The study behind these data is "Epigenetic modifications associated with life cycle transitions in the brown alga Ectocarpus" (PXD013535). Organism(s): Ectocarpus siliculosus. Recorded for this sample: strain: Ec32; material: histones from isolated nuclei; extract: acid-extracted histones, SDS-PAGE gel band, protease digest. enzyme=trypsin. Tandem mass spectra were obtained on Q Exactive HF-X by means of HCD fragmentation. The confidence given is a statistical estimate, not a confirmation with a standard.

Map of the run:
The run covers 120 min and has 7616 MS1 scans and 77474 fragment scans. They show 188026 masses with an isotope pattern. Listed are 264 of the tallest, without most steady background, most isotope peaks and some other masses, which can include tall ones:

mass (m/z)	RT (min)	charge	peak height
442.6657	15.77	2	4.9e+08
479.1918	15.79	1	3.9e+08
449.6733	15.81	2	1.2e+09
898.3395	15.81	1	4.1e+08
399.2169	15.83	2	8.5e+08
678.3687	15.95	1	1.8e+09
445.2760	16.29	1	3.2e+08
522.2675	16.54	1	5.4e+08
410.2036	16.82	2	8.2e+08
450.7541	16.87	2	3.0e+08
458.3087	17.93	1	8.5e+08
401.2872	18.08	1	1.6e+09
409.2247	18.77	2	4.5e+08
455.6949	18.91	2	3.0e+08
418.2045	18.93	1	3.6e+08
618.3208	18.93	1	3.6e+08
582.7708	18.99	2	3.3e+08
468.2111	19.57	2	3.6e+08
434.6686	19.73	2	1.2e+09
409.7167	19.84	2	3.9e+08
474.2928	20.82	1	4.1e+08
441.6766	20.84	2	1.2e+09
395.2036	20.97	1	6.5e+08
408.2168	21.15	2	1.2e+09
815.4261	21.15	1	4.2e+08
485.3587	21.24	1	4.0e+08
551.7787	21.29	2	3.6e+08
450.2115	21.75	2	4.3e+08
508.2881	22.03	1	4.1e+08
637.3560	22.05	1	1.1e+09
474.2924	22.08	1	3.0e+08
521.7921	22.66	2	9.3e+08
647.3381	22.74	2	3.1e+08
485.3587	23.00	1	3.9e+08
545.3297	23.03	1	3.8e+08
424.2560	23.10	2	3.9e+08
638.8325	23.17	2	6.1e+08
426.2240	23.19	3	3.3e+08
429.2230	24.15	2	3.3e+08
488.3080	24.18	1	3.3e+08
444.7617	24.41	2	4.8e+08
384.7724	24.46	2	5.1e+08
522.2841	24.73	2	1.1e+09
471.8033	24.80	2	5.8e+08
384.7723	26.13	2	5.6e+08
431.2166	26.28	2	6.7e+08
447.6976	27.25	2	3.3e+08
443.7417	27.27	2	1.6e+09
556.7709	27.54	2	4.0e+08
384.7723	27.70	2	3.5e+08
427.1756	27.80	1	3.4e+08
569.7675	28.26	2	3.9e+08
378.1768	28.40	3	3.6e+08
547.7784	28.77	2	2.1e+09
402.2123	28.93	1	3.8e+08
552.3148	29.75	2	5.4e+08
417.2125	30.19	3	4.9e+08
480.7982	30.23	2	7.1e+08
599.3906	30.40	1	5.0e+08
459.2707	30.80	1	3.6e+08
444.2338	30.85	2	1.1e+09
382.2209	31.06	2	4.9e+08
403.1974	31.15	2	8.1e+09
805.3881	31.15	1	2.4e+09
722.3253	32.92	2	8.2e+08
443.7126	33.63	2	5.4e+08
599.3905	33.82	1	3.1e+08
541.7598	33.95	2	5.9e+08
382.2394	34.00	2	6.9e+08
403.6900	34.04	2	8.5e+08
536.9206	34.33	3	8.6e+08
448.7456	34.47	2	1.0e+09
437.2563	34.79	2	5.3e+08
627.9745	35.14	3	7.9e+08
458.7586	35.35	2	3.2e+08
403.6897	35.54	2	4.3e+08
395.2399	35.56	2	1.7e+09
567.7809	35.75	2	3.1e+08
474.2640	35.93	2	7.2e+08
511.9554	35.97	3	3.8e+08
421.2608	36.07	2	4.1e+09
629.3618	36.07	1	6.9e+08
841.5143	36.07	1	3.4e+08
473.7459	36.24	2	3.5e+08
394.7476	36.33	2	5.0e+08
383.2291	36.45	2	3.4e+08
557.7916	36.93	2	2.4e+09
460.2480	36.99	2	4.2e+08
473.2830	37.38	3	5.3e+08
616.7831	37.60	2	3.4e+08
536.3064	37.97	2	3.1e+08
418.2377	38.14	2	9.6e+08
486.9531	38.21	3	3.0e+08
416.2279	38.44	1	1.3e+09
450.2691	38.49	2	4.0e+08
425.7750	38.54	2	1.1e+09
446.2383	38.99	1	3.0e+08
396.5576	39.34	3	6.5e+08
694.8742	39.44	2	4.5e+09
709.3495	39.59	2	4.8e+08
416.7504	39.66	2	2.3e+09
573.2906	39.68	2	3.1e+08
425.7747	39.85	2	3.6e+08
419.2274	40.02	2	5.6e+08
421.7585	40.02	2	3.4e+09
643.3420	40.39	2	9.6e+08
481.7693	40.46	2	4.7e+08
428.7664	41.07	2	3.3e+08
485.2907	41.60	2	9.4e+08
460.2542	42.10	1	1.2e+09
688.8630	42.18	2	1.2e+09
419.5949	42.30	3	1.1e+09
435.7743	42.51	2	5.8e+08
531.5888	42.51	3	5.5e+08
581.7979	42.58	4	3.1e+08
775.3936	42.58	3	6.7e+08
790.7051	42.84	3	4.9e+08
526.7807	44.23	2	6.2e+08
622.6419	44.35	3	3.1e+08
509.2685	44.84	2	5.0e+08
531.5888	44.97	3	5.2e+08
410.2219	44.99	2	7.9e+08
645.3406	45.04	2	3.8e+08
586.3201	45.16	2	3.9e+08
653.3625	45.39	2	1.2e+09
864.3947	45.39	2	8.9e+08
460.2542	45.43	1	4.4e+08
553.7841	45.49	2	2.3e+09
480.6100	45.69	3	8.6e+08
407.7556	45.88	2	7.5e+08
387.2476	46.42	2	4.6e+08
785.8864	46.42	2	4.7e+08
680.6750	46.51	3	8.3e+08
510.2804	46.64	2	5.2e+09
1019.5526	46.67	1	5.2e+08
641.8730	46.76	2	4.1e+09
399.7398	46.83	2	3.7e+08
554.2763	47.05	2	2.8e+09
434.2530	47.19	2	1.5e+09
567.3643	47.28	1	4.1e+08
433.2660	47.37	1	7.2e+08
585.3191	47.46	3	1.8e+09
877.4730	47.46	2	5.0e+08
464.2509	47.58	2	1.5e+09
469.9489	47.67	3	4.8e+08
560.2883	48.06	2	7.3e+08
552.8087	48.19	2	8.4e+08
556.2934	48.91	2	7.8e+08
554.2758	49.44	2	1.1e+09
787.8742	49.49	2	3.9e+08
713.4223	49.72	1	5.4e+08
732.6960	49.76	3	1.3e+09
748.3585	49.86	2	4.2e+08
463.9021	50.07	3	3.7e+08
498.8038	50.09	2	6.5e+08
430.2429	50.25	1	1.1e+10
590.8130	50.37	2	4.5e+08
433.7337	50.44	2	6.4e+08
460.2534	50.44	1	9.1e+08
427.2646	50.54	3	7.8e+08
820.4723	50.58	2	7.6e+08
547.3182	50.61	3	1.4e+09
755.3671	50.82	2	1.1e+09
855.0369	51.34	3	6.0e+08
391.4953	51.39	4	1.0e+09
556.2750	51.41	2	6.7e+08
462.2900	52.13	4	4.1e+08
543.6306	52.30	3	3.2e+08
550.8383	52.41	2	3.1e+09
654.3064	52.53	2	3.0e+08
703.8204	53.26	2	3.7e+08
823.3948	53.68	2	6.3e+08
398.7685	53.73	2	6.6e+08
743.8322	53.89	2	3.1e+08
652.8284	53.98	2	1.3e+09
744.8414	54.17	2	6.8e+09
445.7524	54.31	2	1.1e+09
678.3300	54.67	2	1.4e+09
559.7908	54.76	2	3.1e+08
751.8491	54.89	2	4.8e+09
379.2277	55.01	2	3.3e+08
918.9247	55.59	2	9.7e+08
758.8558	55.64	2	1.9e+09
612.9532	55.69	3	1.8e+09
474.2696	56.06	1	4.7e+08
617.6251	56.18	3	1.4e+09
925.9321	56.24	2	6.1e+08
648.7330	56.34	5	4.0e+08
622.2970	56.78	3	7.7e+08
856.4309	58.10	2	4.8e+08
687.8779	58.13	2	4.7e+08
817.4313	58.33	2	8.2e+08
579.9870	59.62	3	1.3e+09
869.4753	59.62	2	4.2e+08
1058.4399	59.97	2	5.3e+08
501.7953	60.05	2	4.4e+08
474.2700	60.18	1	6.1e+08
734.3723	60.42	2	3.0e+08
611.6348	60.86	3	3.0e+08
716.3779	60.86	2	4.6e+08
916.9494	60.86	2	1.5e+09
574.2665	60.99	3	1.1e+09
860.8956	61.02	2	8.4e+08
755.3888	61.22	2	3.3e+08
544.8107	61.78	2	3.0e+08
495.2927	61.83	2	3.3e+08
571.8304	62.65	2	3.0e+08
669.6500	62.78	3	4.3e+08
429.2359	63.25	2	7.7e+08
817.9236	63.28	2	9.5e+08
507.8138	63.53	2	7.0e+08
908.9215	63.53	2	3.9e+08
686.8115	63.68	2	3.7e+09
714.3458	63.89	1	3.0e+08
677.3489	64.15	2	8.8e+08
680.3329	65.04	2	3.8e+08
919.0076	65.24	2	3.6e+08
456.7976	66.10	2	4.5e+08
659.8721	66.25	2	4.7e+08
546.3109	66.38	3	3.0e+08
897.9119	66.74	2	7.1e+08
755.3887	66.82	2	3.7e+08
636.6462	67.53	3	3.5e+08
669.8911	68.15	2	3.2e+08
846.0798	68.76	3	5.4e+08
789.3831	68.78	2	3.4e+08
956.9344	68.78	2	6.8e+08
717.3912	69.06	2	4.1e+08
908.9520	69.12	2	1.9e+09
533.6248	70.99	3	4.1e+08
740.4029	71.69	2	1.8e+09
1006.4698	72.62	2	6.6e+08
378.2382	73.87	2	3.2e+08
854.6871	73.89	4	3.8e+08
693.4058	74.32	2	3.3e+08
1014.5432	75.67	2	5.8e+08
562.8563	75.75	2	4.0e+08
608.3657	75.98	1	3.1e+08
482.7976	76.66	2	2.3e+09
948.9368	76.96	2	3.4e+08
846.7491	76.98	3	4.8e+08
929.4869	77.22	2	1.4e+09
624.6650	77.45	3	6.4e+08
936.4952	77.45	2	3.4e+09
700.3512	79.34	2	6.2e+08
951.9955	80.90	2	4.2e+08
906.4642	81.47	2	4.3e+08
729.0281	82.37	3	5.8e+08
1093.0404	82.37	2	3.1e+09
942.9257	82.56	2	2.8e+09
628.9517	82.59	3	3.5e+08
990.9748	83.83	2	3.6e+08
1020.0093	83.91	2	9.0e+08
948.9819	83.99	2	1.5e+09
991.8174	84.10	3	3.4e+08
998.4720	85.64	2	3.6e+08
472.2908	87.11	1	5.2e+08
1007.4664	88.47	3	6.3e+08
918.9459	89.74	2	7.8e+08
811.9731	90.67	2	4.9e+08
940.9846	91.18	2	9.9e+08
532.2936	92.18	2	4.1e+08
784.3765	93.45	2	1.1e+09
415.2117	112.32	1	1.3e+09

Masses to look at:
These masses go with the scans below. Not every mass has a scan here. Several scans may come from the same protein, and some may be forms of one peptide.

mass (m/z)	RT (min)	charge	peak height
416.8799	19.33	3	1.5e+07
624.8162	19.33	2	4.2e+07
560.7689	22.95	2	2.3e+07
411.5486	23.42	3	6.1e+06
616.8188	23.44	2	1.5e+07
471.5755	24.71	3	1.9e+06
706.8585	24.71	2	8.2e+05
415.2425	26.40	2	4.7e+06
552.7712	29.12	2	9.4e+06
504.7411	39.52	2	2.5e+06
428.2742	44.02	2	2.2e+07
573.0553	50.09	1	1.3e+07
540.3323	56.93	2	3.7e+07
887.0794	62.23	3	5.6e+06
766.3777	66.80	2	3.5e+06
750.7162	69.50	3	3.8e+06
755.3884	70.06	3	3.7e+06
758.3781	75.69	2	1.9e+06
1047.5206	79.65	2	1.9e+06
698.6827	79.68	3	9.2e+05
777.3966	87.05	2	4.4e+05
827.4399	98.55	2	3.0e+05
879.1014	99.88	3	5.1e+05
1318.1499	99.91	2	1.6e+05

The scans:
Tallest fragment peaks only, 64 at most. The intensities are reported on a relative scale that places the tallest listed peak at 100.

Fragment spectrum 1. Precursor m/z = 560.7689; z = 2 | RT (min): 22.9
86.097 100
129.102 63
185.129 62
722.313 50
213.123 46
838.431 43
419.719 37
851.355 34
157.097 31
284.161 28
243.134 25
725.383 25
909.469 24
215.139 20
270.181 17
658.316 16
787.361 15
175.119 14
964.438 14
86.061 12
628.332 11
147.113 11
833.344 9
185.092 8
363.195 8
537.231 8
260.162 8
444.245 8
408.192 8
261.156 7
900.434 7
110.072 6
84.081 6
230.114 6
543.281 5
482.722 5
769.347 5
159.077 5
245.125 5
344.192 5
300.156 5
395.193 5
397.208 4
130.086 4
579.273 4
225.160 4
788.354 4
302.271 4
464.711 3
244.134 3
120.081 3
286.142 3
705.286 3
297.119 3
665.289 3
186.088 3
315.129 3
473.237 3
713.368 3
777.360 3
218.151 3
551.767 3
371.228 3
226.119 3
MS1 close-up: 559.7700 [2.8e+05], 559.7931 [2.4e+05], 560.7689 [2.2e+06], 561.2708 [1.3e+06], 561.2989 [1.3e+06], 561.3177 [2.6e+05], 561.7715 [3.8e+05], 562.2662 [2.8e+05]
Call: GVIEGQEM(+15.99)NK
Posterior probability: 99%
Also possible: none found
Source protein: PSII 6.1 kDa protein (Esi_0476_0011, D7G2H7)
Ions assigned: 84.081 -> K-NH3 immonium, 86.097 -> L/I immonium, 129.102 -> a2, 130.086 -> y1-NH3, 147.113 -> y1, 157.097 -> b2, 186.088 -> int. GQ, 215.139 -> int. IE-CO, 243.134 -> int. IE, 261.156 -> y2, 270.181 -> b3, 297.119 -> int. EGQ-H2O, 300.156 -> int. IEG, 315.129 -> int. EGQ, 344.192 -> y3-CH4SO, 408.192 -> y3, 473.237 -> y4-CH4SO, 482.722 -> y8 2+, 537.231 -> y4, 551.767 -> p-H2O 2+, 658.316 -> y6-CH4SO, 665.289 -> y5, 705.286 -> y6-NH3, 722.313 -> y6, 787.361 -> y7-CH4SO, 833.344 -> y7-H2O, 851.355 -> y7, 964.438 -> y8

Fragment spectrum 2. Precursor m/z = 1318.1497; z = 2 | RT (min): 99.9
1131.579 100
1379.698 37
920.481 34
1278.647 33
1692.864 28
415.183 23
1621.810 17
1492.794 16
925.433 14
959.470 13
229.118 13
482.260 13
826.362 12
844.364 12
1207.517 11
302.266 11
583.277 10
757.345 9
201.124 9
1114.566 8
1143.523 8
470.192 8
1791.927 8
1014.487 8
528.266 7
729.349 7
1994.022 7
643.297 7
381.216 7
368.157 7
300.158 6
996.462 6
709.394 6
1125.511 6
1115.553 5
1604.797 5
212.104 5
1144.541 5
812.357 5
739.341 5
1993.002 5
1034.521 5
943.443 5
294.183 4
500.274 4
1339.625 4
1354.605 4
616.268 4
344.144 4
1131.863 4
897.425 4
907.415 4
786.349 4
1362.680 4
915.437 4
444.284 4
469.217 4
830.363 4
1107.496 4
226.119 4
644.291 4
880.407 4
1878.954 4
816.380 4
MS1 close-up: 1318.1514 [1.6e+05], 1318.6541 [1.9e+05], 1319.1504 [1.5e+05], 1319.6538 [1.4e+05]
Call: DIADLDGGSVAEITFPNPNNLTSFK
Posterior probability: 99%
Also possible: none found
Source protein: UBC core domain-containing protein (Esi_0007_0140, D8LRS2)
Ions assigned: 201.124 -> a2, 212.104 -> int. PN, 229.118 -> b2, 294.183 -> y2, 300.158 -> b3, 344.144 -> int. DLD, 381.216 -> y3, 415.183 -> b4, 482.260 -> y4, 500.274 -> a5, 528.266 -> b5, 643.297 -> b6, 709.394 -> y6, 757.345 -> b8, 816.380 -> a9, 826.362 -> b9-H2O, 844.364 -> b9, 915.437 -> a10, 920.481 -> y8, 925.433 -> b10-H2O, 943.443 -> b10, 959.470 -> y18-H2O 2+, 996.462 -> b11-H2O, 1014.487 -> b11, 1034.521 -> y9, 1114.566 -> y10-NH3, 1125.511 -> b12-H2O, 1131.579 -> y10, 1143.523 -> b12, 1278.647 -> y11, 1339.625 -> b14-H2O, 1362.680 -> y12-NH3, 1379.698 -> y12, 1492.794 -> y13, 1604.797 -> y14-NH3, 1621.810 -> y14, 1692.864 -> y15, 1791.927 -> y16, 1878.954 -> y17, 1993.002 -> y19, 1994.022 -> y19 isotope

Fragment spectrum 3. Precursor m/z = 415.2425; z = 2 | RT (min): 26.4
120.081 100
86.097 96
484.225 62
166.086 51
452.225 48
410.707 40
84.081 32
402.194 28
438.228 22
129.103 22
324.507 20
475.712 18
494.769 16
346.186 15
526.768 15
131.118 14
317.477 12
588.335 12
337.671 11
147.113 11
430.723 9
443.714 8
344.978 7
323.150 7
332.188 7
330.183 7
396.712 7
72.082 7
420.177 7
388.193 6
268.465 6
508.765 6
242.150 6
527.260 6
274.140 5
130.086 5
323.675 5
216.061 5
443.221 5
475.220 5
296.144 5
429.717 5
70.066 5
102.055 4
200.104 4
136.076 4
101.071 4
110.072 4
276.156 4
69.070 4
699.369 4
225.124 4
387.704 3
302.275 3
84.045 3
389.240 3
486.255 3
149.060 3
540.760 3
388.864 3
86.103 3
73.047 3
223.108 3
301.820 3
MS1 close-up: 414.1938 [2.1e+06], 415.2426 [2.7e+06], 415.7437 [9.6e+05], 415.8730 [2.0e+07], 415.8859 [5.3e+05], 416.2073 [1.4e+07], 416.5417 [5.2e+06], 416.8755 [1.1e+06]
Call: LQAIQEK
Posterior probability: 70%
Also possible: none found
Source protein: NB-ARC and TPR repeat-containing protein (Esi_0167_0060, D8LGG5), if the peptide is right
Ions assigned: 84.045 -> E-H2O immonium, 84.081 -> K-NH3 immonium, 86.097 -> L/I immonium, 101.071 -> Q immonium, 102.055 -> E immonium, 129.103 -> y1-H2O, 130.086 -> y1-NH3, 147.113 -> y1, 225.124 -> b2-NH3, 242.150 -> b2, 276.156 -> y2, 588.335 -> y5, 699.369 -> y6-NH3

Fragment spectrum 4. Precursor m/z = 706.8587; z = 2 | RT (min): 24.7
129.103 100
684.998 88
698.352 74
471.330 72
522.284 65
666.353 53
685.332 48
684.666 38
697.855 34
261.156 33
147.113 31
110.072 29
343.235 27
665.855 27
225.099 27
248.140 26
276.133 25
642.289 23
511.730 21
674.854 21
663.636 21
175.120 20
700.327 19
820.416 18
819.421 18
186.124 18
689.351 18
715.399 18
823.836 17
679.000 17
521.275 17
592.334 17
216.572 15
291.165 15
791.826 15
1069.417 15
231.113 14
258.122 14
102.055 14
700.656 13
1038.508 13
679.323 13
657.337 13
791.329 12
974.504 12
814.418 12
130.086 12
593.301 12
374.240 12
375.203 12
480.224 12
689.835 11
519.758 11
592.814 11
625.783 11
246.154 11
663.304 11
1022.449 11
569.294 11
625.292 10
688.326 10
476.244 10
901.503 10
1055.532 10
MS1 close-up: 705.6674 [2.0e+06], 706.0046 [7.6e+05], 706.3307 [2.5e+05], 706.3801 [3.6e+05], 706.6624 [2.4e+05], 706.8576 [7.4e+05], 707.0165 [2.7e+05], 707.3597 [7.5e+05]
Call: QFVSHGHVM(+15.99)INK
Posterior probability: 99%
Also possible: none found
Source protein: Small ribosomal subunit protein uS4c (rps4, D1J700)
Ions assigned: 110.072 -> H immonium, 129.103 -> y1-H2O, 130.086 -> y1-NH3, 147.113 -> y1, 248.140 -> a2, 258.122 -> b2-H2O, 261.156 -> y2, 276.133 -> b2, 374.240 -> y3, 375.203 -> b3, 476.244 -> y8 2+, 511.730 -> b9-NH3 2+, 519.758 -> y9 2+, 521.275 -> y4, 569.294 -> y10 2+, 625.292 -> b11-NH3 2+, 674.854 -> p-CH4SO 2+, 697.855 -> p-H2O 2+, 698.352 -> p-NH3 2+, 814.418 -> y7, 1022.449 -> b9-NH3, 1038.508 -> y9

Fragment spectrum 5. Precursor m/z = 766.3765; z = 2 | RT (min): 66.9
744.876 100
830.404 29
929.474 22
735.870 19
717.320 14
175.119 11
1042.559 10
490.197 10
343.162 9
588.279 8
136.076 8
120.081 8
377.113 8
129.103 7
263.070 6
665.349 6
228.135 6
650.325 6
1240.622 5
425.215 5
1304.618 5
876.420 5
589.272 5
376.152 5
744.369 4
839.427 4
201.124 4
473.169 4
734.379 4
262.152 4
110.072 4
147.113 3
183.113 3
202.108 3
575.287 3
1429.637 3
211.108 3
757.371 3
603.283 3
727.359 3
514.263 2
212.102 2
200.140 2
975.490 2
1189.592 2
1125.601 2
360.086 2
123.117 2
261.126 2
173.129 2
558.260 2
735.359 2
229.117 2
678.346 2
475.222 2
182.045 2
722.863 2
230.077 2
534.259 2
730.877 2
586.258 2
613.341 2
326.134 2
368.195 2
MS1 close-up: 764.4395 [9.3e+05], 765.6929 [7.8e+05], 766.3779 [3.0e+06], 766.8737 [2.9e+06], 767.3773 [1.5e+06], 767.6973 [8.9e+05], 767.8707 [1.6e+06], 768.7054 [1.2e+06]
Call: INDM(+15.99)LVIEYYSR
Posterior probability: 99%
Also possible: none found
Source protein: Small ribosomal subunit protein uS4c (rps4, D1J700)
Ions assigned: 136.076 -> Y immonium, 175.119 -> y1, 200.140 -> a2, 211.108 -> b2-NH3, 228.135 -> b2, 262.152 -> y2, 326.134 -> b3-NH3, 343.162 -> b3, 376.152 -> int. DM(+15.99)L, 377.113 -> int. NDM(+15.99), 425.215 -> y3, 473.169 -> b4-NH3, 475.222 -> int. DM(+15.99)LV, 490.197 -> b4, 575.287 -> a5, 586.258 -> b5-NH3, 588.279 -> y4, 603.283 -> b5, 717.320 -> y5, 734.379 -> p-CH4SO 2+, 757.371 -> p-H2O 2+, 830.404 -> y6, 929.474 -> y7, 1042.559 -> y8, 1125.601 -> y9-CH4SO, 1189.592 -> y9, 1240.622 -> y10-CH4SO, 1304.618 -> y10

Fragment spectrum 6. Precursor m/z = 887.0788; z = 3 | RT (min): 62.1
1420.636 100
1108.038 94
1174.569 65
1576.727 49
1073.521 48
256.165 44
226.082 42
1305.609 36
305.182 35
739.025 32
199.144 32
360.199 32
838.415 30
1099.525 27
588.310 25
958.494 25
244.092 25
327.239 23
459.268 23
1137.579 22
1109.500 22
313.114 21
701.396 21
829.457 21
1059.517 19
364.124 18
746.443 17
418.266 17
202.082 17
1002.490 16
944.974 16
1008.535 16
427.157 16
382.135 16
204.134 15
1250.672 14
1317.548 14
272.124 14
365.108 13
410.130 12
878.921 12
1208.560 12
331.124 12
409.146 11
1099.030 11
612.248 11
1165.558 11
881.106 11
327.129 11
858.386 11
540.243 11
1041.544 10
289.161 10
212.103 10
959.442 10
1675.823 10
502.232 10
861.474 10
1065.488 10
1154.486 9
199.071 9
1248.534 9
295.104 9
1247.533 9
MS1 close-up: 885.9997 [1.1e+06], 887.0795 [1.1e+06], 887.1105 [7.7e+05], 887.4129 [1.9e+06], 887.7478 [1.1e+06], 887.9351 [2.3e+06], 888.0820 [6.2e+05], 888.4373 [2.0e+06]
Call: ENSNPNDNVSNSHLEFDSQLLTGK
Posterior probability: 99%
Also possible: none found
Source protein: Small ribosomal subunit protein uS4c (rps4, D1J700)
Ions assigned: 204.134 -> y2, 226.082 -> b2-H2O, 244.092 -> b2, 305.182 -> y3, 313.114 -> b3-H2O, 327.129 -> int. PND, 331.124 -> b3, 418.266 -> y4, 427.157 -> b4-H2O, 540.243 -> int. PNDNV, 746.443 -> y7, 838.415 -> y15 2+, 861.474 -> y8, 944.974 -> y17 2+, 1002.490 -> y18 2+, 1008.535 -> y9, 1059.517 -> y19 2+, 1099.030 -> y20-H2O 2+, 1099.525 -> y20-NH3 2+, 1108.038 -> y20 2+, 1137.579 -> y10, 1208.560 -> y22 2+, 1248.534 -> b23-NH3 2+, 1250.672 -> y11, 1675.823 -> y15
Probably co-isolated: VVGVDMTDEQLEVANR [z=2] - 199.144 -> b2, 256.165 -> b3, 289.161 -> y2, 360.199 -> y3, 459.268 -> y4, 588.310 -> y5, 701.396 -> y6, 829.457 -> y7, 958.494 -> y8, 1073.521 -> y9, 1174.569 -> y10, 1305.609 -> y11, 1420.636 -> y12, 1576.727 -> y14

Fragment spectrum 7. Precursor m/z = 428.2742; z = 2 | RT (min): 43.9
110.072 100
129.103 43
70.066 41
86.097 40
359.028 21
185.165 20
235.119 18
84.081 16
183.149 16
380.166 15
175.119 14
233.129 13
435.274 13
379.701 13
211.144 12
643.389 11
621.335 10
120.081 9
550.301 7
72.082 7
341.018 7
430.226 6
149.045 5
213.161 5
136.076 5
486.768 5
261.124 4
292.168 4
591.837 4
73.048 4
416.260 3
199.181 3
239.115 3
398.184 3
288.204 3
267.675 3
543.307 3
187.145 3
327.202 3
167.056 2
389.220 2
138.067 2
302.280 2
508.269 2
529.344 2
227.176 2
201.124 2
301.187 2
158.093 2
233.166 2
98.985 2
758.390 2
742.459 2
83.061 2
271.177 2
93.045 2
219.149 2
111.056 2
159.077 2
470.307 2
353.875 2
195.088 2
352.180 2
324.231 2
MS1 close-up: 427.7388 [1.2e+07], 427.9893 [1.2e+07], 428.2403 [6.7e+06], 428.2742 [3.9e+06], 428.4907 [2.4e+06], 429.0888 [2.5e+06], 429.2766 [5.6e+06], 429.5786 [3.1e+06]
Call: IVNLIQR
Posterior probability: 40%
Also possible: LVLGGGAIR (20%)
Source protein: Small ribosomal subunit protein uS4c (rps4, D1J700), if the peptide is right
Ions assigned for the first candidate: 72.082 -> V immonium, 86.097 -> L/I immonium, 158.093 -> y1-NH3, 175.119 -> y1, 185.165 -> a2, 213.161 -> b2, 327.202 -> b3, 416.260 -> y3, 529.344 -> y4, 643.389 -> y5, 742.459 -> y6

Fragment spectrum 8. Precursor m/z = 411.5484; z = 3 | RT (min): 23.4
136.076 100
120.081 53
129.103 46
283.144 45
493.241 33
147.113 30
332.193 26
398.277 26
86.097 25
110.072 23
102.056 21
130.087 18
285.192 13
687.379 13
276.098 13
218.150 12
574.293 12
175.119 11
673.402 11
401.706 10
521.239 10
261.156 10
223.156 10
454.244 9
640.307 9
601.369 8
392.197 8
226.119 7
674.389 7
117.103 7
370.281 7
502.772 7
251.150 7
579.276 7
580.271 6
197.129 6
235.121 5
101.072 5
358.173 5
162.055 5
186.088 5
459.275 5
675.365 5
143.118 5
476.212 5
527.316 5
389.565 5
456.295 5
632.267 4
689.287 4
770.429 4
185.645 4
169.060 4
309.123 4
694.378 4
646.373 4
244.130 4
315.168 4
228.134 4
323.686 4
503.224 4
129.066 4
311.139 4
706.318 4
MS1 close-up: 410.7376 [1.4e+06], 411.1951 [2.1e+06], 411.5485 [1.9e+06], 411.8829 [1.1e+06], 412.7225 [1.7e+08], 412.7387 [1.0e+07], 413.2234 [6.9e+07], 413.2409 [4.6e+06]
Call: KGVIEGQEMNK
Posterior probability: 99%
Also possible: none found
Source protein: PSII 6.1 kDa protein (Esi_0476_0011, D7G2H7)
Ions assigned: 86.097 -> L/I immonium, 101.072 -> Q immonium, 102.056 -> E immonium, 129.103 -> y1-H2O, 130.087 -> y1-NH3, 147.113 -> y1, 244.130 -> y2-NH3, 261.156 -> y2, 285.192 -> b3, 370.281 -> a4, 392.197 -> y3, 398.277 -> b4, 503.224 -> y4-H2O, 521.239 -> y4, 527.316 -> b5, 632.267 -> y5-NH3, 689.287 -> y6-NH3, 706.318 -> y6

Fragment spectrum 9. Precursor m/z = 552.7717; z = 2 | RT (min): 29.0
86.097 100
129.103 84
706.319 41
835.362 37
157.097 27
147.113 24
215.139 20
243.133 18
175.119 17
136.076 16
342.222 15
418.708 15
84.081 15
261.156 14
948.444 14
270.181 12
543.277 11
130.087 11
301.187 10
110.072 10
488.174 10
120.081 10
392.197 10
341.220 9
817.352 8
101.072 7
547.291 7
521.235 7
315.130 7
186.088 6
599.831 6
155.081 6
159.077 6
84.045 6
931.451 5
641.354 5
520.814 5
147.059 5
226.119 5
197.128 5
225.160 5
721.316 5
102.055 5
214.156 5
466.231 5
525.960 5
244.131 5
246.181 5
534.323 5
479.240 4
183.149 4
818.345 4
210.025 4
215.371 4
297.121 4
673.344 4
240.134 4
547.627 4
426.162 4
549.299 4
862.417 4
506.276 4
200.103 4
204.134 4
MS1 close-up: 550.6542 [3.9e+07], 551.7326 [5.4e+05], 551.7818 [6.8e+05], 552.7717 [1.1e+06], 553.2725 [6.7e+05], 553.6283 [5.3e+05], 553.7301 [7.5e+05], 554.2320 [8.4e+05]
Relative to scan 1, this peptide measures about 15.99 Da lighter. Recurring here: that scan's b2, b3, y1 and y2. Moved by the same mass: scan 1's y3 to 392.197, y4 to 521.235, y6 to 706.319, y7 to 835.362, y8 to 948.444.
Call: GVIEGQEMNK
Posterior probability: 99%
Also possible: none found
Source protein: PSII 6.1 kDa protein (Esi_0476_0011, D7G2H7)
Ions assigned: 84.045 -> E-H2O immonium, 84.081 -> K-NH3 immonium, 86.097 -> L/I immonium, 101.072 -> Q immonium, 102.055 -> E immonium, 129.103 -> a2, 130.087 -> y1-NH3, 147.113 -> y1, 157.097 -> b2, 186.088 -> int. GQ, 215.139 -> int. IE-CO, 243.133 -> int. IE, 244.131 -> y2-NH3, 261.156 -> y2, 270.181 -> b3, 297.121 -> int. EGQ-H2O, 315.130 -> int. EGQ, 392.197 -> y3, 521.235 -> y4, 706.319 -> y6, 817.352 -> y7-H2O, 835.362 -> y7, 948.444 -> y8

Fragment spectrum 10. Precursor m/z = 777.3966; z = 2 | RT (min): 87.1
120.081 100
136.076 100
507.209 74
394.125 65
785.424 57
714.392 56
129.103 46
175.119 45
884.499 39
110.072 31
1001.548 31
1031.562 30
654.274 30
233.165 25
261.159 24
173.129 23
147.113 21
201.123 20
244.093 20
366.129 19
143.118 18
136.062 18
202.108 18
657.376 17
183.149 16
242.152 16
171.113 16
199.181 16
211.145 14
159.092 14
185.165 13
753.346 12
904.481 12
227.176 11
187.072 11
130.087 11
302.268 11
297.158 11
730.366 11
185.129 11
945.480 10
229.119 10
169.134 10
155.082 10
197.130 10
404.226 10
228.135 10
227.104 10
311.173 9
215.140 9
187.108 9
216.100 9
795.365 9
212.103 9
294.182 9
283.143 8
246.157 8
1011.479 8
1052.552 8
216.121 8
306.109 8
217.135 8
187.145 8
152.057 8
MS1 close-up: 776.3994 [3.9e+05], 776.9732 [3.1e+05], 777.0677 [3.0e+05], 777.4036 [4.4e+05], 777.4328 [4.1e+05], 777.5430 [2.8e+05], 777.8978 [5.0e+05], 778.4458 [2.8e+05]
Call: no confident match

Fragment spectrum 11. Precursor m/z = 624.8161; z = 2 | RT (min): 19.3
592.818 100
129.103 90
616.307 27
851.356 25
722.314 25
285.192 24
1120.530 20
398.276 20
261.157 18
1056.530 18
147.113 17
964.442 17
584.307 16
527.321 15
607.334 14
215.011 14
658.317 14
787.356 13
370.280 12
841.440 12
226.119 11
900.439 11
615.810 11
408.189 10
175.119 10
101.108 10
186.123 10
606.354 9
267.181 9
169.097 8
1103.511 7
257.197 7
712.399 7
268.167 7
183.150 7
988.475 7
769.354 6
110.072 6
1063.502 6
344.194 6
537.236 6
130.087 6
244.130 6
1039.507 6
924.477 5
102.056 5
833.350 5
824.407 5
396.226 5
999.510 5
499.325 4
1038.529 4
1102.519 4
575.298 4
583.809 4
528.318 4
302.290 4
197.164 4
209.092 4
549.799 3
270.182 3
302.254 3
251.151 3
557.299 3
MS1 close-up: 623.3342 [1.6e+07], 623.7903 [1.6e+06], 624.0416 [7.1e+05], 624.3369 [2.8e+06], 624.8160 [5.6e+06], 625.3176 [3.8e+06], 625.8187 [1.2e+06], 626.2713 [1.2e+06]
Relative to scan 8, this peptide measures about 15.99 Da heavier. The peaks in common include scan 8's b3, b4, b5, y1 and y2. Moved by the same mass: that scan's y3 to 408.189, y4 to 537.236, y6 to 722.314.
Call: KGVIEGQEM(+15.99)NK
Posterior probability: 99%
Also possible: none found
Source protein: PSII 6.1 kDa protein (Esi_0476_0011, D7G2H7)
Ions assigned: 101.108 -> a1, 102.056 -> E immonium, 129.103 -> y1-H2O, 130.087 -> y1-NH3, 147.113 -> y1, 169.097 -> b2-NH3, 186.123 -> b2, 244.130 -> y2-NH3, 257.197 -> a3, 261.157 -> y2, 267.181 -> b3-H2O, 268.167 -> b3-NH3, 270.182 -> int. GVI, 285.192 -> b3, 344.194 -> y3-CH4SO, 370.280 -> a4, 398.276 -> b4, 408.189 -> y3, 499.325 -> a5, 527.321 -> b5, 537.236 -> y4, 592.818 -> p-CH4SO 2+, 615.810 -> p-H2O 2+, 616.307 -> p-NH3 2+, 658.317 -> y6-CH4SO, 712.399 -> b7, 722.314 -> y6, 787.356 -> y7-CH4SO, 824.407 -> b8-NH3, 833.350 -> y7-H2O, 841.440 -> b8, 851.356 -> y7, 900.439 -> y8-CH4SO, 924.477 -> b9-CH4SO, 964.442 -> y8, 988.475 -> b9, 999.510 -> y9-CH4SO, 1056.530 -> y10-CH4SO, 1063.502 -> y9, 1102.519 -> b10, 1103.511 -> y10-NH3, 1120.530 -> y10

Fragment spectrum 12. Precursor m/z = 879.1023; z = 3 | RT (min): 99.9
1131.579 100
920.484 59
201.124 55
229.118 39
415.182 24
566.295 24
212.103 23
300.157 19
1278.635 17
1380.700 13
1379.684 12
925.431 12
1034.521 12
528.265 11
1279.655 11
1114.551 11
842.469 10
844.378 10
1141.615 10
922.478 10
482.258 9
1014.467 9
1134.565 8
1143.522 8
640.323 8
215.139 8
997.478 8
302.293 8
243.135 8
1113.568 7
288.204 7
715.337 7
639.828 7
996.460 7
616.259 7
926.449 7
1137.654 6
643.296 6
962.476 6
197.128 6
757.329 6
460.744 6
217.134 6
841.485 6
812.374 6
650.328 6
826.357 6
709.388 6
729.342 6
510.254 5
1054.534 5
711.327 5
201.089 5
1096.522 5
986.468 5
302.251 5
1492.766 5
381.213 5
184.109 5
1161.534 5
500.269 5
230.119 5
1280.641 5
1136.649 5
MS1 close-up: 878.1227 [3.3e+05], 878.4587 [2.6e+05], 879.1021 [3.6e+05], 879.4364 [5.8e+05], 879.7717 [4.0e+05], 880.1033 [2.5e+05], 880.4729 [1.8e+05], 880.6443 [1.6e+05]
Same neutral mass as scan 2, in a different charge state and at about the same time. The peaks in common include that scan's y4, y6, y8, y9, y10, y11, y12 and y13.
Call: DIADLDGGSVAEITFPNPNNLTSFK
Posterior probability: 99%
Also possible: none found
Source protein: UBC core domain-containing protein (Esi_0007_0140, D8LRS2)
Ions assigned: 184.109 -> int. PN-CO, 197.128 -> int. IT-H2O, 201.089 -> int. AE, 201.124 -> a2, 212.103 -> int. PN, 215.139 -> int. IT, 229.118 -> b2, 243.135 -> int. EI, 300.157 -> b3, 381.213 -> y3, 415.182 -> b4, 460.744 -> y8 2+, 482.258 -> y4, 500.269 -> a5, 510.254 -> b5-H2O, 528.265 -> b5, 566.295 -> y10 2+, 639.828 -> y11 2+, 640.323 -> y11 2+ isotope, 643.296 -> b6, 650.328 -> int. PNPNNL, 709.388 -> y6, 729.342 -> a8, 757.329 -> b8, 826.357 -> b9-H2O, 844.378 -> b9, 920.484 -> y8, 925.431 -> b10-H2O, 996.460 -> b11-H2O, 1014.467 -> b11, 1034.521 -> y9, 1054.534 -> y20 2+, 1113.568 -> y10-H2O, 1114.551 -> y10-NH3, 1131.579 -> y10, 1143.522 -> b12, 1278.635 -> y11, 1379.684 -> y12, 1492.766 -> y13

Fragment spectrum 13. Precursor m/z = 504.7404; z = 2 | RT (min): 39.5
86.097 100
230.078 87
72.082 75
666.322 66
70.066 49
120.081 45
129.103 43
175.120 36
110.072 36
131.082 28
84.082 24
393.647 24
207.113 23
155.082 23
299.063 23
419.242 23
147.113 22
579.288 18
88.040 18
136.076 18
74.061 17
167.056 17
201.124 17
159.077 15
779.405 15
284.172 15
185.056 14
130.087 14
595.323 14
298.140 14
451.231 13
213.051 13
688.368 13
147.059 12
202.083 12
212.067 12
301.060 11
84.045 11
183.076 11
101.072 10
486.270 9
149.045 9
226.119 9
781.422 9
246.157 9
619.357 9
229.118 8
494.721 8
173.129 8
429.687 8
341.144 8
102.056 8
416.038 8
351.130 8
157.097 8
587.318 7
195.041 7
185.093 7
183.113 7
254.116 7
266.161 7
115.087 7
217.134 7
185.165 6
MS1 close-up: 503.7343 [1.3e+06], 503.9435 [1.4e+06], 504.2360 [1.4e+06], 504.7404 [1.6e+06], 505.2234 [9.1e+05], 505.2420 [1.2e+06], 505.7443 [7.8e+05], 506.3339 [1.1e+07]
Call: DNISQFER
Posterior probability: 99%
Also possible: none found
Source protein: UBC core domain-containing protein (Esi_0007_0140, D8LRS2)
Ions assigned: 84.045 -> E-H2O immonium, 86.097 -> L/I immonium, 88.040 -> a1, 101.072 -> Q immonium, 102.056 -> E immonium, 120.081 -> F immonium, 175.120 -> y1, 202.083 -> a2, 212.067 -> b2-H2O, 213.051 -> b2-NH3, 230.078 -> b2, 451.231 -> y3, 579.288 -> y4, 666.322 -> y5, 779.405 -> y6

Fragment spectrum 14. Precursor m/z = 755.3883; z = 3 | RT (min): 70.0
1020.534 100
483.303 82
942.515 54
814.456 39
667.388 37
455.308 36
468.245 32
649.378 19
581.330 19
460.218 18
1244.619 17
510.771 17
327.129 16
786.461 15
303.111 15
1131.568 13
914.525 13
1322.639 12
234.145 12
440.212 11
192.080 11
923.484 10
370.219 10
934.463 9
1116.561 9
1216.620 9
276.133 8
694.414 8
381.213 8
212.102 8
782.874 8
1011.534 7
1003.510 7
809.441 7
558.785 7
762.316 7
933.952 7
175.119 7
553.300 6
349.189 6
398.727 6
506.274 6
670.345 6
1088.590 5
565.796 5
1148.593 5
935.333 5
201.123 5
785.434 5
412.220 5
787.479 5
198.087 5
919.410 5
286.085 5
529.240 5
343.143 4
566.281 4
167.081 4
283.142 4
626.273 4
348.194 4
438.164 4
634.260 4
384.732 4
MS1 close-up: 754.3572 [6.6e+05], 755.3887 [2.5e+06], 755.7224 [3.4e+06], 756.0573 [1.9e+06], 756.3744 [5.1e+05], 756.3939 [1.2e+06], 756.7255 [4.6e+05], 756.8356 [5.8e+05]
Call: RVNIPSFQC(+71.04)QPNDIISFSK
Posterior probability: 90%
Also possible: none found
Source protein: Small ribosomal subunit protein uS4c (rps4, D1J700)
Ions assigned: 201.123 -> int. IS, 212.102 -> int. PN, 234.145 -> y2, 276.133 -> int. FQ, 303.111 -> int. QC(+71.04), 327.129 -> int. PND, 348.194 -> int. ISF, 370.219 -> b3, 381.213 -> y3, 398.727 -> b7-H2O 2+, 412.220 -> int. NIPS, 440.212 -> int. PNDI, 455.308 -> a4, 460.218 -> int. PSFQ, 468.245 -> y4, 483.303 -> b4, 510.771 -> y9 2+, 553.300 -> int. PNDII, 558.785 -> b9 2+, 565.796 -> y10-H2O 2+, 566.281 -> y10-NH3 2+, 581.330 -> y5, 649.378 -> b6-H2O, 667.388 -> b6, 694.414 -> y6, 786.461 -> a7, 809.441 -> y7, 814.456 -> b7, 914.525 -> a8, 923.484 -> y8, 942.515 -> b8, 1003.510 -> y9-NH3, 1020.534 -> y9, 1116.561 -> b9, 1131.568 -> y10-NH3, 1148.593 -> y10, 1216.620 -> a10, 1244.619 -> b10, 1322.639 -> y11

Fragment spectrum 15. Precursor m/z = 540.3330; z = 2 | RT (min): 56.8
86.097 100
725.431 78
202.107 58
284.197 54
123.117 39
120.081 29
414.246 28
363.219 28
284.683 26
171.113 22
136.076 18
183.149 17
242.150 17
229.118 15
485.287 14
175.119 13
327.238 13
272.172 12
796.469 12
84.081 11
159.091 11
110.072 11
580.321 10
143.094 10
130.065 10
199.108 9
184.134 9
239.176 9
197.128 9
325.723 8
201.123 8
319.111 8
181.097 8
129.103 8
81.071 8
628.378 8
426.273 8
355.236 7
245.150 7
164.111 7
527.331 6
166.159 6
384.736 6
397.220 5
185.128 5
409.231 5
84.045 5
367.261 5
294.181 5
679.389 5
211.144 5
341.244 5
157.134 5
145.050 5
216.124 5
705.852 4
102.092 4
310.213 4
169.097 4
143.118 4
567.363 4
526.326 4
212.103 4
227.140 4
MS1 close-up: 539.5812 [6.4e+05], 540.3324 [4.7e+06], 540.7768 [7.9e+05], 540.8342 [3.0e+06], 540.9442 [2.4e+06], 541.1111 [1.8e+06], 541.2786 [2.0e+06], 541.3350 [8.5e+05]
Call: LGLAPTIPAAR
Posterior probability: 99%
Also possible: none found
Source protein: Small ribosomal subunit protein uS4c (rps4, D1J700)
Ions assigned: 86.097 -> L/I immonium, 143.118 -> a2, 157.134 -> int. LA-CO, 169.097 -> int. AP, 171.113 -> b2, 175.119 -> y1, 181.097 -> int. PT-H2O, 183.149 -> int. IP-CO, 185.128 -> int. LA, 199.108 -> int. PT, 211.144 -> int. IP, 242.150 -> int. GLA, 284.197 -> b3, 327.238 -> a4, 355.236 -> b4, 363.219 -> y7 2+, 397.220 -> y4-NH3, 414.246 -> y4, 527.331 -> y5, 628.378 -> y6, 725.431 -> y7, 796.469 -> y8

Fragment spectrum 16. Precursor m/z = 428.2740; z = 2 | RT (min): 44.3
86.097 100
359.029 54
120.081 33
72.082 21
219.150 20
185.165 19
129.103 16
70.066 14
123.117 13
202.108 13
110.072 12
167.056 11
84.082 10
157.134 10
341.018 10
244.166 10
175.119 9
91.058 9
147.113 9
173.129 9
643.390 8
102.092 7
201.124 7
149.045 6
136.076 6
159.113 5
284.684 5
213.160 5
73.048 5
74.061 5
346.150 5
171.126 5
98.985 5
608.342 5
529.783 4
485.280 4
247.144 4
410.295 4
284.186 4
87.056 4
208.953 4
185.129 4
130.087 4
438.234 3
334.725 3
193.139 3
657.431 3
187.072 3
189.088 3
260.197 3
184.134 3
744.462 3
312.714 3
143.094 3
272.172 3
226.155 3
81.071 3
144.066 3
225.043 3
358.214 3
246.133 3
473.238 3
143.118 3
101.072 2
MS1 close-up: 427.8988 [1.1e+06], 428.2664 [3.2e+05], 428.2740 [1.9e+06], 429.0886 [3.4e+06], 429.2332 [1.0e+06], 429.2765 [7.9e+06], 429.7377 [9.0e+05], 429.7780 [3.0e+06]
Call: IVNLIQR
Posterior probability: 55%
Also possible: none found
Source protein: Small ribosomal subunit protein uS4c (rps4, D1J700), if the peptide is right
Ions assigned: 72.082 -> V immonium, 86.097 -> L/I immonium, 87.056 -> N immonium, 101.072 -> Q immonium, 175.119 -> y1, 185.165 -> a2, 213.160 -> b2, 643.390 -> y5

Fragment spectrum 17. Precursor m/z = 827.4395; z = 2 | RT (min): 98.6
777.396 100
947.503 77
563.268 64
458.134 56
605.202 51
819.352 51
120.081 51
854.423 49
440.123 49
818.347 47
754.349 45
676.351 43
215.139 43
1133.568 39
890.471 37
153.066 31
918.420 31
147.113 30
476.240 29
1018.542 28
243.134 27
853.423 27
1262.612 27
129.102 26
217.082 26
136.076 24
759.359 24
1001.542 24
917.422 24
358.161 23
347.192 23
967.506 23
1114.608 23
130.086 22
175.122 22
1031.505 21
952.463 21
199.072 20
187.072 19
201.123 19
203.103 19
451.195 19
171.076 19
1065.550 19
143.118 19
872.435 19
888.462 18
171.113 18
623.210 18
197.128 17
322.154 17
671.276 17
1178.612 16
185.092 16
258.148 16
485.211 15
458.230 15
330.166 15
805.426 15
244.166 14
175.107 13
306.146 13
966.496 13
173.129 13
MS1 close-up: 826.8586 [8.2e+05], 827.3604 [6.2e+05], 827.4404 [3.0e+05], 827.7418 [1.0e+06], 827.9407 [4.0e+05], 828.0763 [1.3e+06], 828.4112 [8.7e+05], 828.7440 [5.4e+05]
Call: GLTGFLLM(+15.99)QLLEM(+15.99)R
Posterior probability: 90%
Also possible: none found
Source protein: Small ribosomal subunit protein uS4c (rps4, D1J700)
Ions assigned: 120.081 -> F immonium, 143.118 -> a2, 171.113 -> b2, 175.122 -> y1, 244.166 -> a3, 322.154 -> y2, 451.195 -> y3, 805.426 -> y6, 888.462 -> y7-CH4SO, 952.463 -> y7, 1001.542 -> y8-CH4SO, 1065.550 -> y8, 1178.612 -> y9

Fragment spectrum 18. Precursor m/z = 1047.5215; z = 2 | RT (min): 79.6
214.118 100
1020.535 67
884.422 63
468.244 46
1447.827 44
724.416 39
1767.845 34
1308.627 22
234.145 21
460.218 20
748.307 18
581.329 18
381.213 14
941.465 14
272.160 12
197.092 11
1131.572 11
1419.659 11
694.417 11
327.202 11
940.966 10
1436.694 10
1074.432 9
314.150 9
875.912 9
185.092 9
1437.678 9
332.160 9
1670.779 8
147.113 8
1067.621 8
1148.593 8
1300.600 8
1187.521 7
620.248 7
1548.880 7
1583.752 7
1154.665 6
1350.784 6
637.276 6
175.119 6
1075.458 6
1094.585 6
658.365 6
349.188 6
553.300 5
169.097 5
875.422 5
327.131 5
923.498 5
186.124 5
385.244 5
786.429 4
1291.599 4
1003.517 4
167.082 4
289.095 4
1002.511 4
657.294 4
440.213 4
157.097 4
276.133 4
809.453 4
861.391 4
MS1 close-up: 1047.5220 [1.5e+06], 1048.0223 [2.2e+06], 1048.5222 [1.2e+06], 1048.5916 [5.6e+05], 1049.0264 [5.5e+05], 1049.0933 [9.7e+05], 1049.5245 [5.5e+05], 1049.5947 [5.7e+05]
Relative to scan 14, this peptide measures about 170.11 Da lighter. Recurring here: scan 14's y2, y3, y4, y5, y6, y9 and y10.
Call: VNIPSFQC(+57.02)QPNDIISFSK
Posterior probability: 99%
Also possible: none found
Source protein: Small ribosomal subunit protein uS4c (rps4, D1J700)
Ions assigned: 147.113 -> y1, 157.097 -> int. PS-CO, 167.082 -> int. PS-H2O, 185.092 -> int. PS, 186.124 -> a2, 197.092 -> b2-NH3, 214.118 -> b2, 234.145 -> y2, 276.133 -> int. FQ, 289.095 -> int. QC(+57.02), 314.150 -> int. PSF-H2O, 327.131 -> int. PND, 327.202 -> b3, 332.160 -> int. PSF, 381.213 -> y3, 440.213 -> int. PNDI, 460.218 -> int. PSFQ, 468.244 -> y4, 553.300 -> int. PNDII, 581.329 -> y5, 620.248 -> int. PSFQC(+57.02), 694.417 -> y6, 748.307 -> int. PSFQC(+57.02)Q, 875.422 -> y15-H2O 2+, 875.912 -> y15-NH3 2+, 884.422 -> y15 2+, 940.966 -> y16 2+, 941.465 -> y16 2+ isotope, 1003.517 -> y9-NH3, 1020.535 -> y9, 1131.572 -> y10-NH3, 1148.593 -> y10, 1291.599 -> y11-NH3, 1308.627 -> y11, 1419.659 -> y12-NH3, 1436.694 -> y12, 1583.752 -> y13, 1670.779 -> y14, 1767.845 -> y15

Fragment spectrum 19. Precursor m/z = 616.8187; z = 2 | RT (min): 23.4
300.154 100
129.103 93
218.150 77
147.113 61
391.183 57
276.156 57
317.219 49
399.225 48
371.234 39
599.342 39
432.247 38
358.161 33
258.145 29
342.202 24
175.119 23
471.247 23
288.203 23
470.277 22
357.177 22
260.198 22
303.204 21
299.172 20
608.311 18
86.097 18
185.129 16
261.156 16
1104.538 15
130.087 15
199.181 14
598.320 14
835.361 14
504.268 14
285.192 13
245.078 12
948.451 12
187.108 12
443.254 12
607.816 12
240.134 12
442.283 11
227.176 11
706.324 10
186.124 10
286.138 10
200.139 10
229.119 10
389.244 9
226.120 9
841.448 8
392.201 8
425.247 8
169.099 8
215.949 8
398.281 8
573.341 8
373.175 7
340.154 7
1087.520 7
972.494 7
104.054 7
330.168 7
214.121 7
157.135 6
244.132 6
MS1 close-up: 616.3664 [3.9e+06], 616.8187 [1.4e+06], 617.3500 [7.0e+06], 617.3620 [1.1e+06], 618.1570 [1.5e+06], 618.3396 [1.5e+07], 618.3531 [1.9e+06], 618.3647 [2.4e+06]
Same neutral mass as scan 8, in a different charge state and at about the same time. Recurring here: that scan's b3, b4, y1, y2, y3 and y6.
Call: KGVIEGQEMNK
Posterior probability: 99%
Also possible: none found
Source protein: PSII 6.1 kDa protein (Esi_0476_0011, D7G2H7)
Ions assigned: 86.097 -> L/I immonium, 104.054 -> M immonium, 129.103 -> y1-H2O, 130.087 -> y1-NH3, 147.113 -> y1, 169.099 -> b2-NH3, 186.124 -> b2, 244.132 -> y2-NH3, 261.156 -> y2, 285.192 -> b3, 392.201 -> y3, 398.281 -> b4, 607.816 -> p-H2O 2+, 608.311 -> p-NH3 2+, 706.324 -> y6, 835.361 -> y7, 841.448 -> b8, 948.451 -> y8, 972.494 -> b9, 1087.520 -> y10-NH3, 1104.538 -> y10

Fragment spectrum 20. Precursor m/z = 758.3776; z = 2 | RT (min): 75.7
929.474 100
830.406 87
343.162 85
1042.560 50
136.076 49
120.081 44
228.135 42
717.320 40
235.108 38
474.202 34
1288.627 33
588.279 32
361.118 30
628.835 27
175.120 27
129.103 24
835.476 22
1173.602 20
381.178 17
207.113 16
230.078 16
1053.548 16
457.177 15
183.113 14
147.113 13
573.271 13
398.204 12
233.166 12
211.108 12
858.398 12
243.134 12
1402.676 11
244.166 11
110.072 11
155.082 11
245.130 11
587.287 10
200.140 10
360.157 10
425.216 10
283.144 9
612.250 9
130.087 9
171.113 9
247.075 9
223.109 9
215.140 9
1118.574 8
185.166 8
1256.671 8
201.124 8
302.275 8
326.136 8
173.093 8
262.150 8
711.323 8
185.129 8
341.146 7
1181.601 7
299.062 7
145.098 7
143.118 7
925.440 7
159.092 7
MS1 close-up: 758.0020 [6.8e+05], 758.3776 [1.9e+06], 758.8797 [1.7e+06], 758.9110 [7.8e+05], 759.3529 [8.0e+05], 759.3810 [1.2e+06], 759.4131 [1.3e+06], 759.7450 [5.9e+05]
Against scan 5, the neutral mass is about 16.00 Da lighter. The peaks in common include scan 5's y1, y2, y3, y4, y5, y6, y7 and y8. Shifted by that mass: that scan's b4 to 474.202, b5 to 587.287, y9 to 1173.602, y10 to 1288.627.
Call: INDMLVIEYYSR
Posterior probability: 99%
Also possible: none found
Source protein: Small ribosomal subunit protein uS4c (rps4, D1J700)
Ions assigned: 136.076 -> Y immonium, 175.120 -> y1, 200.140 -> a2, 211.108 -> b2-NH3, 215.140 -> int. IE-CO, 228.135 -> b2, 230.078 -> int. ND, 243.134 -> int. IE, 245.130 -> int. ML, 247.075 -> int. DM, 262.150 -> y2, 326.136 -> b3-NH3, 343.162 -> b3, 360.157 -> int. DML, 361.118 -> int. NDM, 425.216 -> y3, 457.177 -> b4-NH3, 474.202 -> b4, 587.287 -> b5, 588.279 -> y4, 717.320 -> y5, 830.406 -> y6, 929.474 -> y7, 1042.560 -> y8, 1173.602 -> y9, 1288.627 -> y10, 1402.676 -> y11

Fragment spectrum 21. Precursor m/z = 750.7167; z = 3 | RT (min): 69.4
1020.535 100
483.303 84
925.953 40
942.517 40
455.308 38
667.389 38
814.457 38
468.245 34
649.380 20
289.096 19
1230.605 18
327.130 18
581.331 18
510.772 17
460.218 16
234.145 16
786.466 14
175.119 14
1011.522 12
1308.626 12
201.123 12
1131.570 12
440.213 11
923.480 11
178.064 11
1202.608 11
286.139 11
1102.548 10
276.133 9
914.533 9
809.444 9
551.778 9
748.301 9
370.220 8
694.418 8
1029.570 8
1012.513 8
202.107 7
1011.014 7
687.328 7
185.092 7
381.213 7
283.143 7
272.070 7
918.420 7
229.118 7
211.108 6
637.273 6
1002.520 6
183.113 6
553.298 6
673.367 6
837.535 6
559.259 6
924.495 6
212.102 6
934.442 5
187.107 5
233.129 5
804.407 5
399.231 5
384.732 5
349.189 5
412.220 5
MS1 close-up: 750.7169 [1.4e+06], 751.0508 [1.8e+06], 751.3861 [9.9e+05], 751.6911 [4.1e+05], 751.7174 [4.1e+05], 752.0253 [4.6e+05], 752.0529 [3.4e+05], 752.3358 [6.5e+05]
Against scan 14, the neutral mass is about 14.01 Da lighter. The peaks in common include scan 14's y3, y4, y5, y6, y7, y8, y9 and y9 2+. Shifted by that mass, divided by the ion's charge: scan 14's b9 to 1102.548, b9 2+ to 551.778, b10 to 1230.605, y11 to 1308.626.
Call: RVNIPSFQC(+57.02)QPNDIISFSK
Posterior probability: 99%
Also possible: none found
Source protein: Small ribosomal subunit protein uS4c (rps4, D1J700)
Ions assigned: 183.113 -> int. IS-H2O, 185.092 -> int. PS, 201.123 -> int. IS, 212.102 -> int. PN, 229.118 -> int. DI, 234.145 -> y2, 276.133 -> int. FQ, 289.096 -> int. QC(+57.02), 327.130 -> int. PND, 370.220 -> b3, 381.213 -> y3, 412.220 -> int. NIPS, 440.213 -> int. PNDI, 455.308 -> a4, 460.218 -> int. PSFQ, 468.245 -> y4, 483.303 -> b4, 510.772 -> y9 2+, 551.778 -> b9 2+, 553.298 -> int. PNDII, 581.331 -> y5, 649.380 -> b6-H2O, 667.389 -> b6, 694.418 -> y6, 786.466 -> a7, 809.444 -> y7, 814.457 -> b7, 923.480 -> y8, 942.517 -> b8, 1002.520 -> y9-H2O, 1020.535 -> y9, 1102.548 -> b9, 1131.570 -> y10-NH3, 1202.608 -> a10, 1230.605 -> b10, 1308.626 -> y11

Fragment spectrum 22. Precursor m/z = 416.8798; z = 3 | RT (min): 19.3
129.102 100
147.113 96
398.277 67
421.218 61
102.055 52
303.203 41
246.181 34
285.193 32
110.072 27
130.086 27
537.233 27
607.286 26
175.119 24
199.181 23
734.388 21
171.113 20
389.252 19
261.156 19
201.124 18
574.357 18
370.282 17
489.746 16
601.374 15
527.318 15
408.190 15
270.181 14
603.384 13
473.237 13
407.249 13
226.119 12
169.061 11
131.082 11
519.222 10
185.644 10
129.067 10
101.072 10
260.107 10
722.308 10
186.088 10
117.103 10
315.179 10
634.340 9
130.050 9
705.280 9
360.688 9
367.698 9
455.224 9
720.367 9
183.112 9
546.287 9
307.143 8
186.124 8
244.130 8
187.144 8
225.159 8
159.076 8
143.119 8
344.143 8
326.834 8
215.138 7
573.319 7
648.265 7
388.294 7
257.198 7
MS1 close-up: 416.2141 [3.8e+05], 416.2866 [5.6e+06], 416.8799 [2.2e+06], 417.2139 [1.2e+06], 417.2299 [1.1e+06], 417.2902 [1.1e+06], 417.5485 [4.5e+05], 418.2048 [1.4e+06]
Same neutral mass as scan 11, in a different charge state and at about the same time. Shared peaks include scan 11's b3, b4, b5, y1, y2, y3, y4 and y6.
Call: KGVIEGQEM(+15.99)NK
Posterior probability: 99%
Also possible: none found
Source protein: PSII 6.1 kDa protein (Esi_0476_0011, D7G2H7)
Ions assigned: 101.072 -> Q immonium, 102.055 -> E immonium, 129.102 -> y1-H2O, 130.086 -> y1-NH3, 131.082 -> y2 2+, 147.113 -> y1, 186.124 -> b2, 244.130 -> y2-NH3, 257.198 -> a3, 261.156 -> y2, 270.181 -> int. GVI, 285.193 -> b3, 370.282 -> a4, 398.277 -> b4, 408.190 -> y3, 473.237 -> y4-CH4SO, 519.222 -> y4-H2O, 527.318 -> b5, 537.233 -> y4, 648.265 -> y5-NH3, 722.308 -> y6

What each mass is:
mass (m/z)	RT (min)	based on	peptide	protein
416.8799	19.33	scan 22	KGVIEGQEM(+15.99)NK	PSII 6.1 kDa protein (D7G2H7)
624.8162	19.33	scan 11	KGVIEGQEM(+15.99)NK	PSII 6.1 kDa protein (D7G2H7)
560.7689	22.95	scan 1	GVIEGQEM(+15.99)NK	PSII 6.1 kDa protein (D7G2H7)
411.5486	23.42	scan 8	KGVIEGQEMNK	PSII 6.1 kDa protein (D7G2H7)
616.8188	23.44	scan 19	KGVIEGQEMNK	PSII 6.1 kDa protein (D7G2H7)
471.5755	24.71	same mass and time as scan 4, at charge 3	QFVSHGHVM(+15.99)INK	rps4
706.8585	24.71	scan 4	QFVSHGHVM(+15.99)INK	rps4
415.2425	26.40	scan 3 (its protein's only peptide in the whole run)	LQAIQEK (uncertain)	NB-ARC and TPR repeat-containing protein (D8LGG5), if the peptide is right (rests on one peptide)
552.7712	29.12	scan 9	GVIEGQEMNK	PSII 6.1 kDa protein (D7G2H7)
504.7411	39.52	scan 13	DNISQFER	UBC core domain-containing protein (D8LRS2)
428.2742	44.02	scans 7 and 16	IVNLIQR (uncertain)	rps4, if the peptide is right
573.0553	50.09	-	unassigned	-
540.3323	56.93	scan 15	LGLAPTIPAAR	rps4
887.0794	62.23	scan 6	ENSNPNDNVSNSHLEFDSQLLTGK	rps4
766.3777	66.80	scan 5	INDM(+15.99)LVIEYYSR	rps4
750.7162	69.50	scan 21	RVNIPSFQC(+57.02)QPNDIISFSK	rps4
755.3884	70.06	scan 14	RVNIPSFQC(+71.04)QPNDIISFSK	rps4
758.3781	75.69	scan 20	INDMLVIEYYSR	rps4
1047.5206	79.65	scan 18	VNIPSFQC(+57.02)QPNDIISFSK	rps4
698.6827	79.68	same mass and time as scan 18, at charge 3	VNIPSFQC(+57.02)QPNDIISFSK	rps4
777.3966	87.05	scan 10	unassigned	-
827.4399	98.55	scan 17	GLTGFLLM(+15.99)QLLEM(+15.99)R	rps4
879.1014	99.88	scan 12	DIADLDGGSVAEITFPNPNNLTSFK	UBC core domain-containing protein (D8LRS2)
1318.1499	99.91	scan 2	DIADLDGGSVAEITFPNPNNLTSFK	UBC core domain-containing protein (D8LRS2)

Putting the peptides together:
- Scans 1, 8, 9, 11, 19 and 22: 2 peptides of PSII 6.1 kDa protein (Esi_0476_0011, D7G2H7). These scans cover residues 117-127 of its 127 residues.
- Scans 2, 12 and 13: 2 peptides of UBC core domain-containing protein (Esi_0007_0140, D8LRS2). These scans cover residues 58-82 and 176-183 of its 203 residues.
- Scans 4, 5, 6, 14, 15, 17, 18, 20 and 21: 7 peptides of Small ribosomal subunit protein uS4c (rps4, D1J700). These scans cover residues 75-88, 96-118, 120-138, 154-177 and 191-202 of its 204 residues. Scans 7 and 16 may belong here too.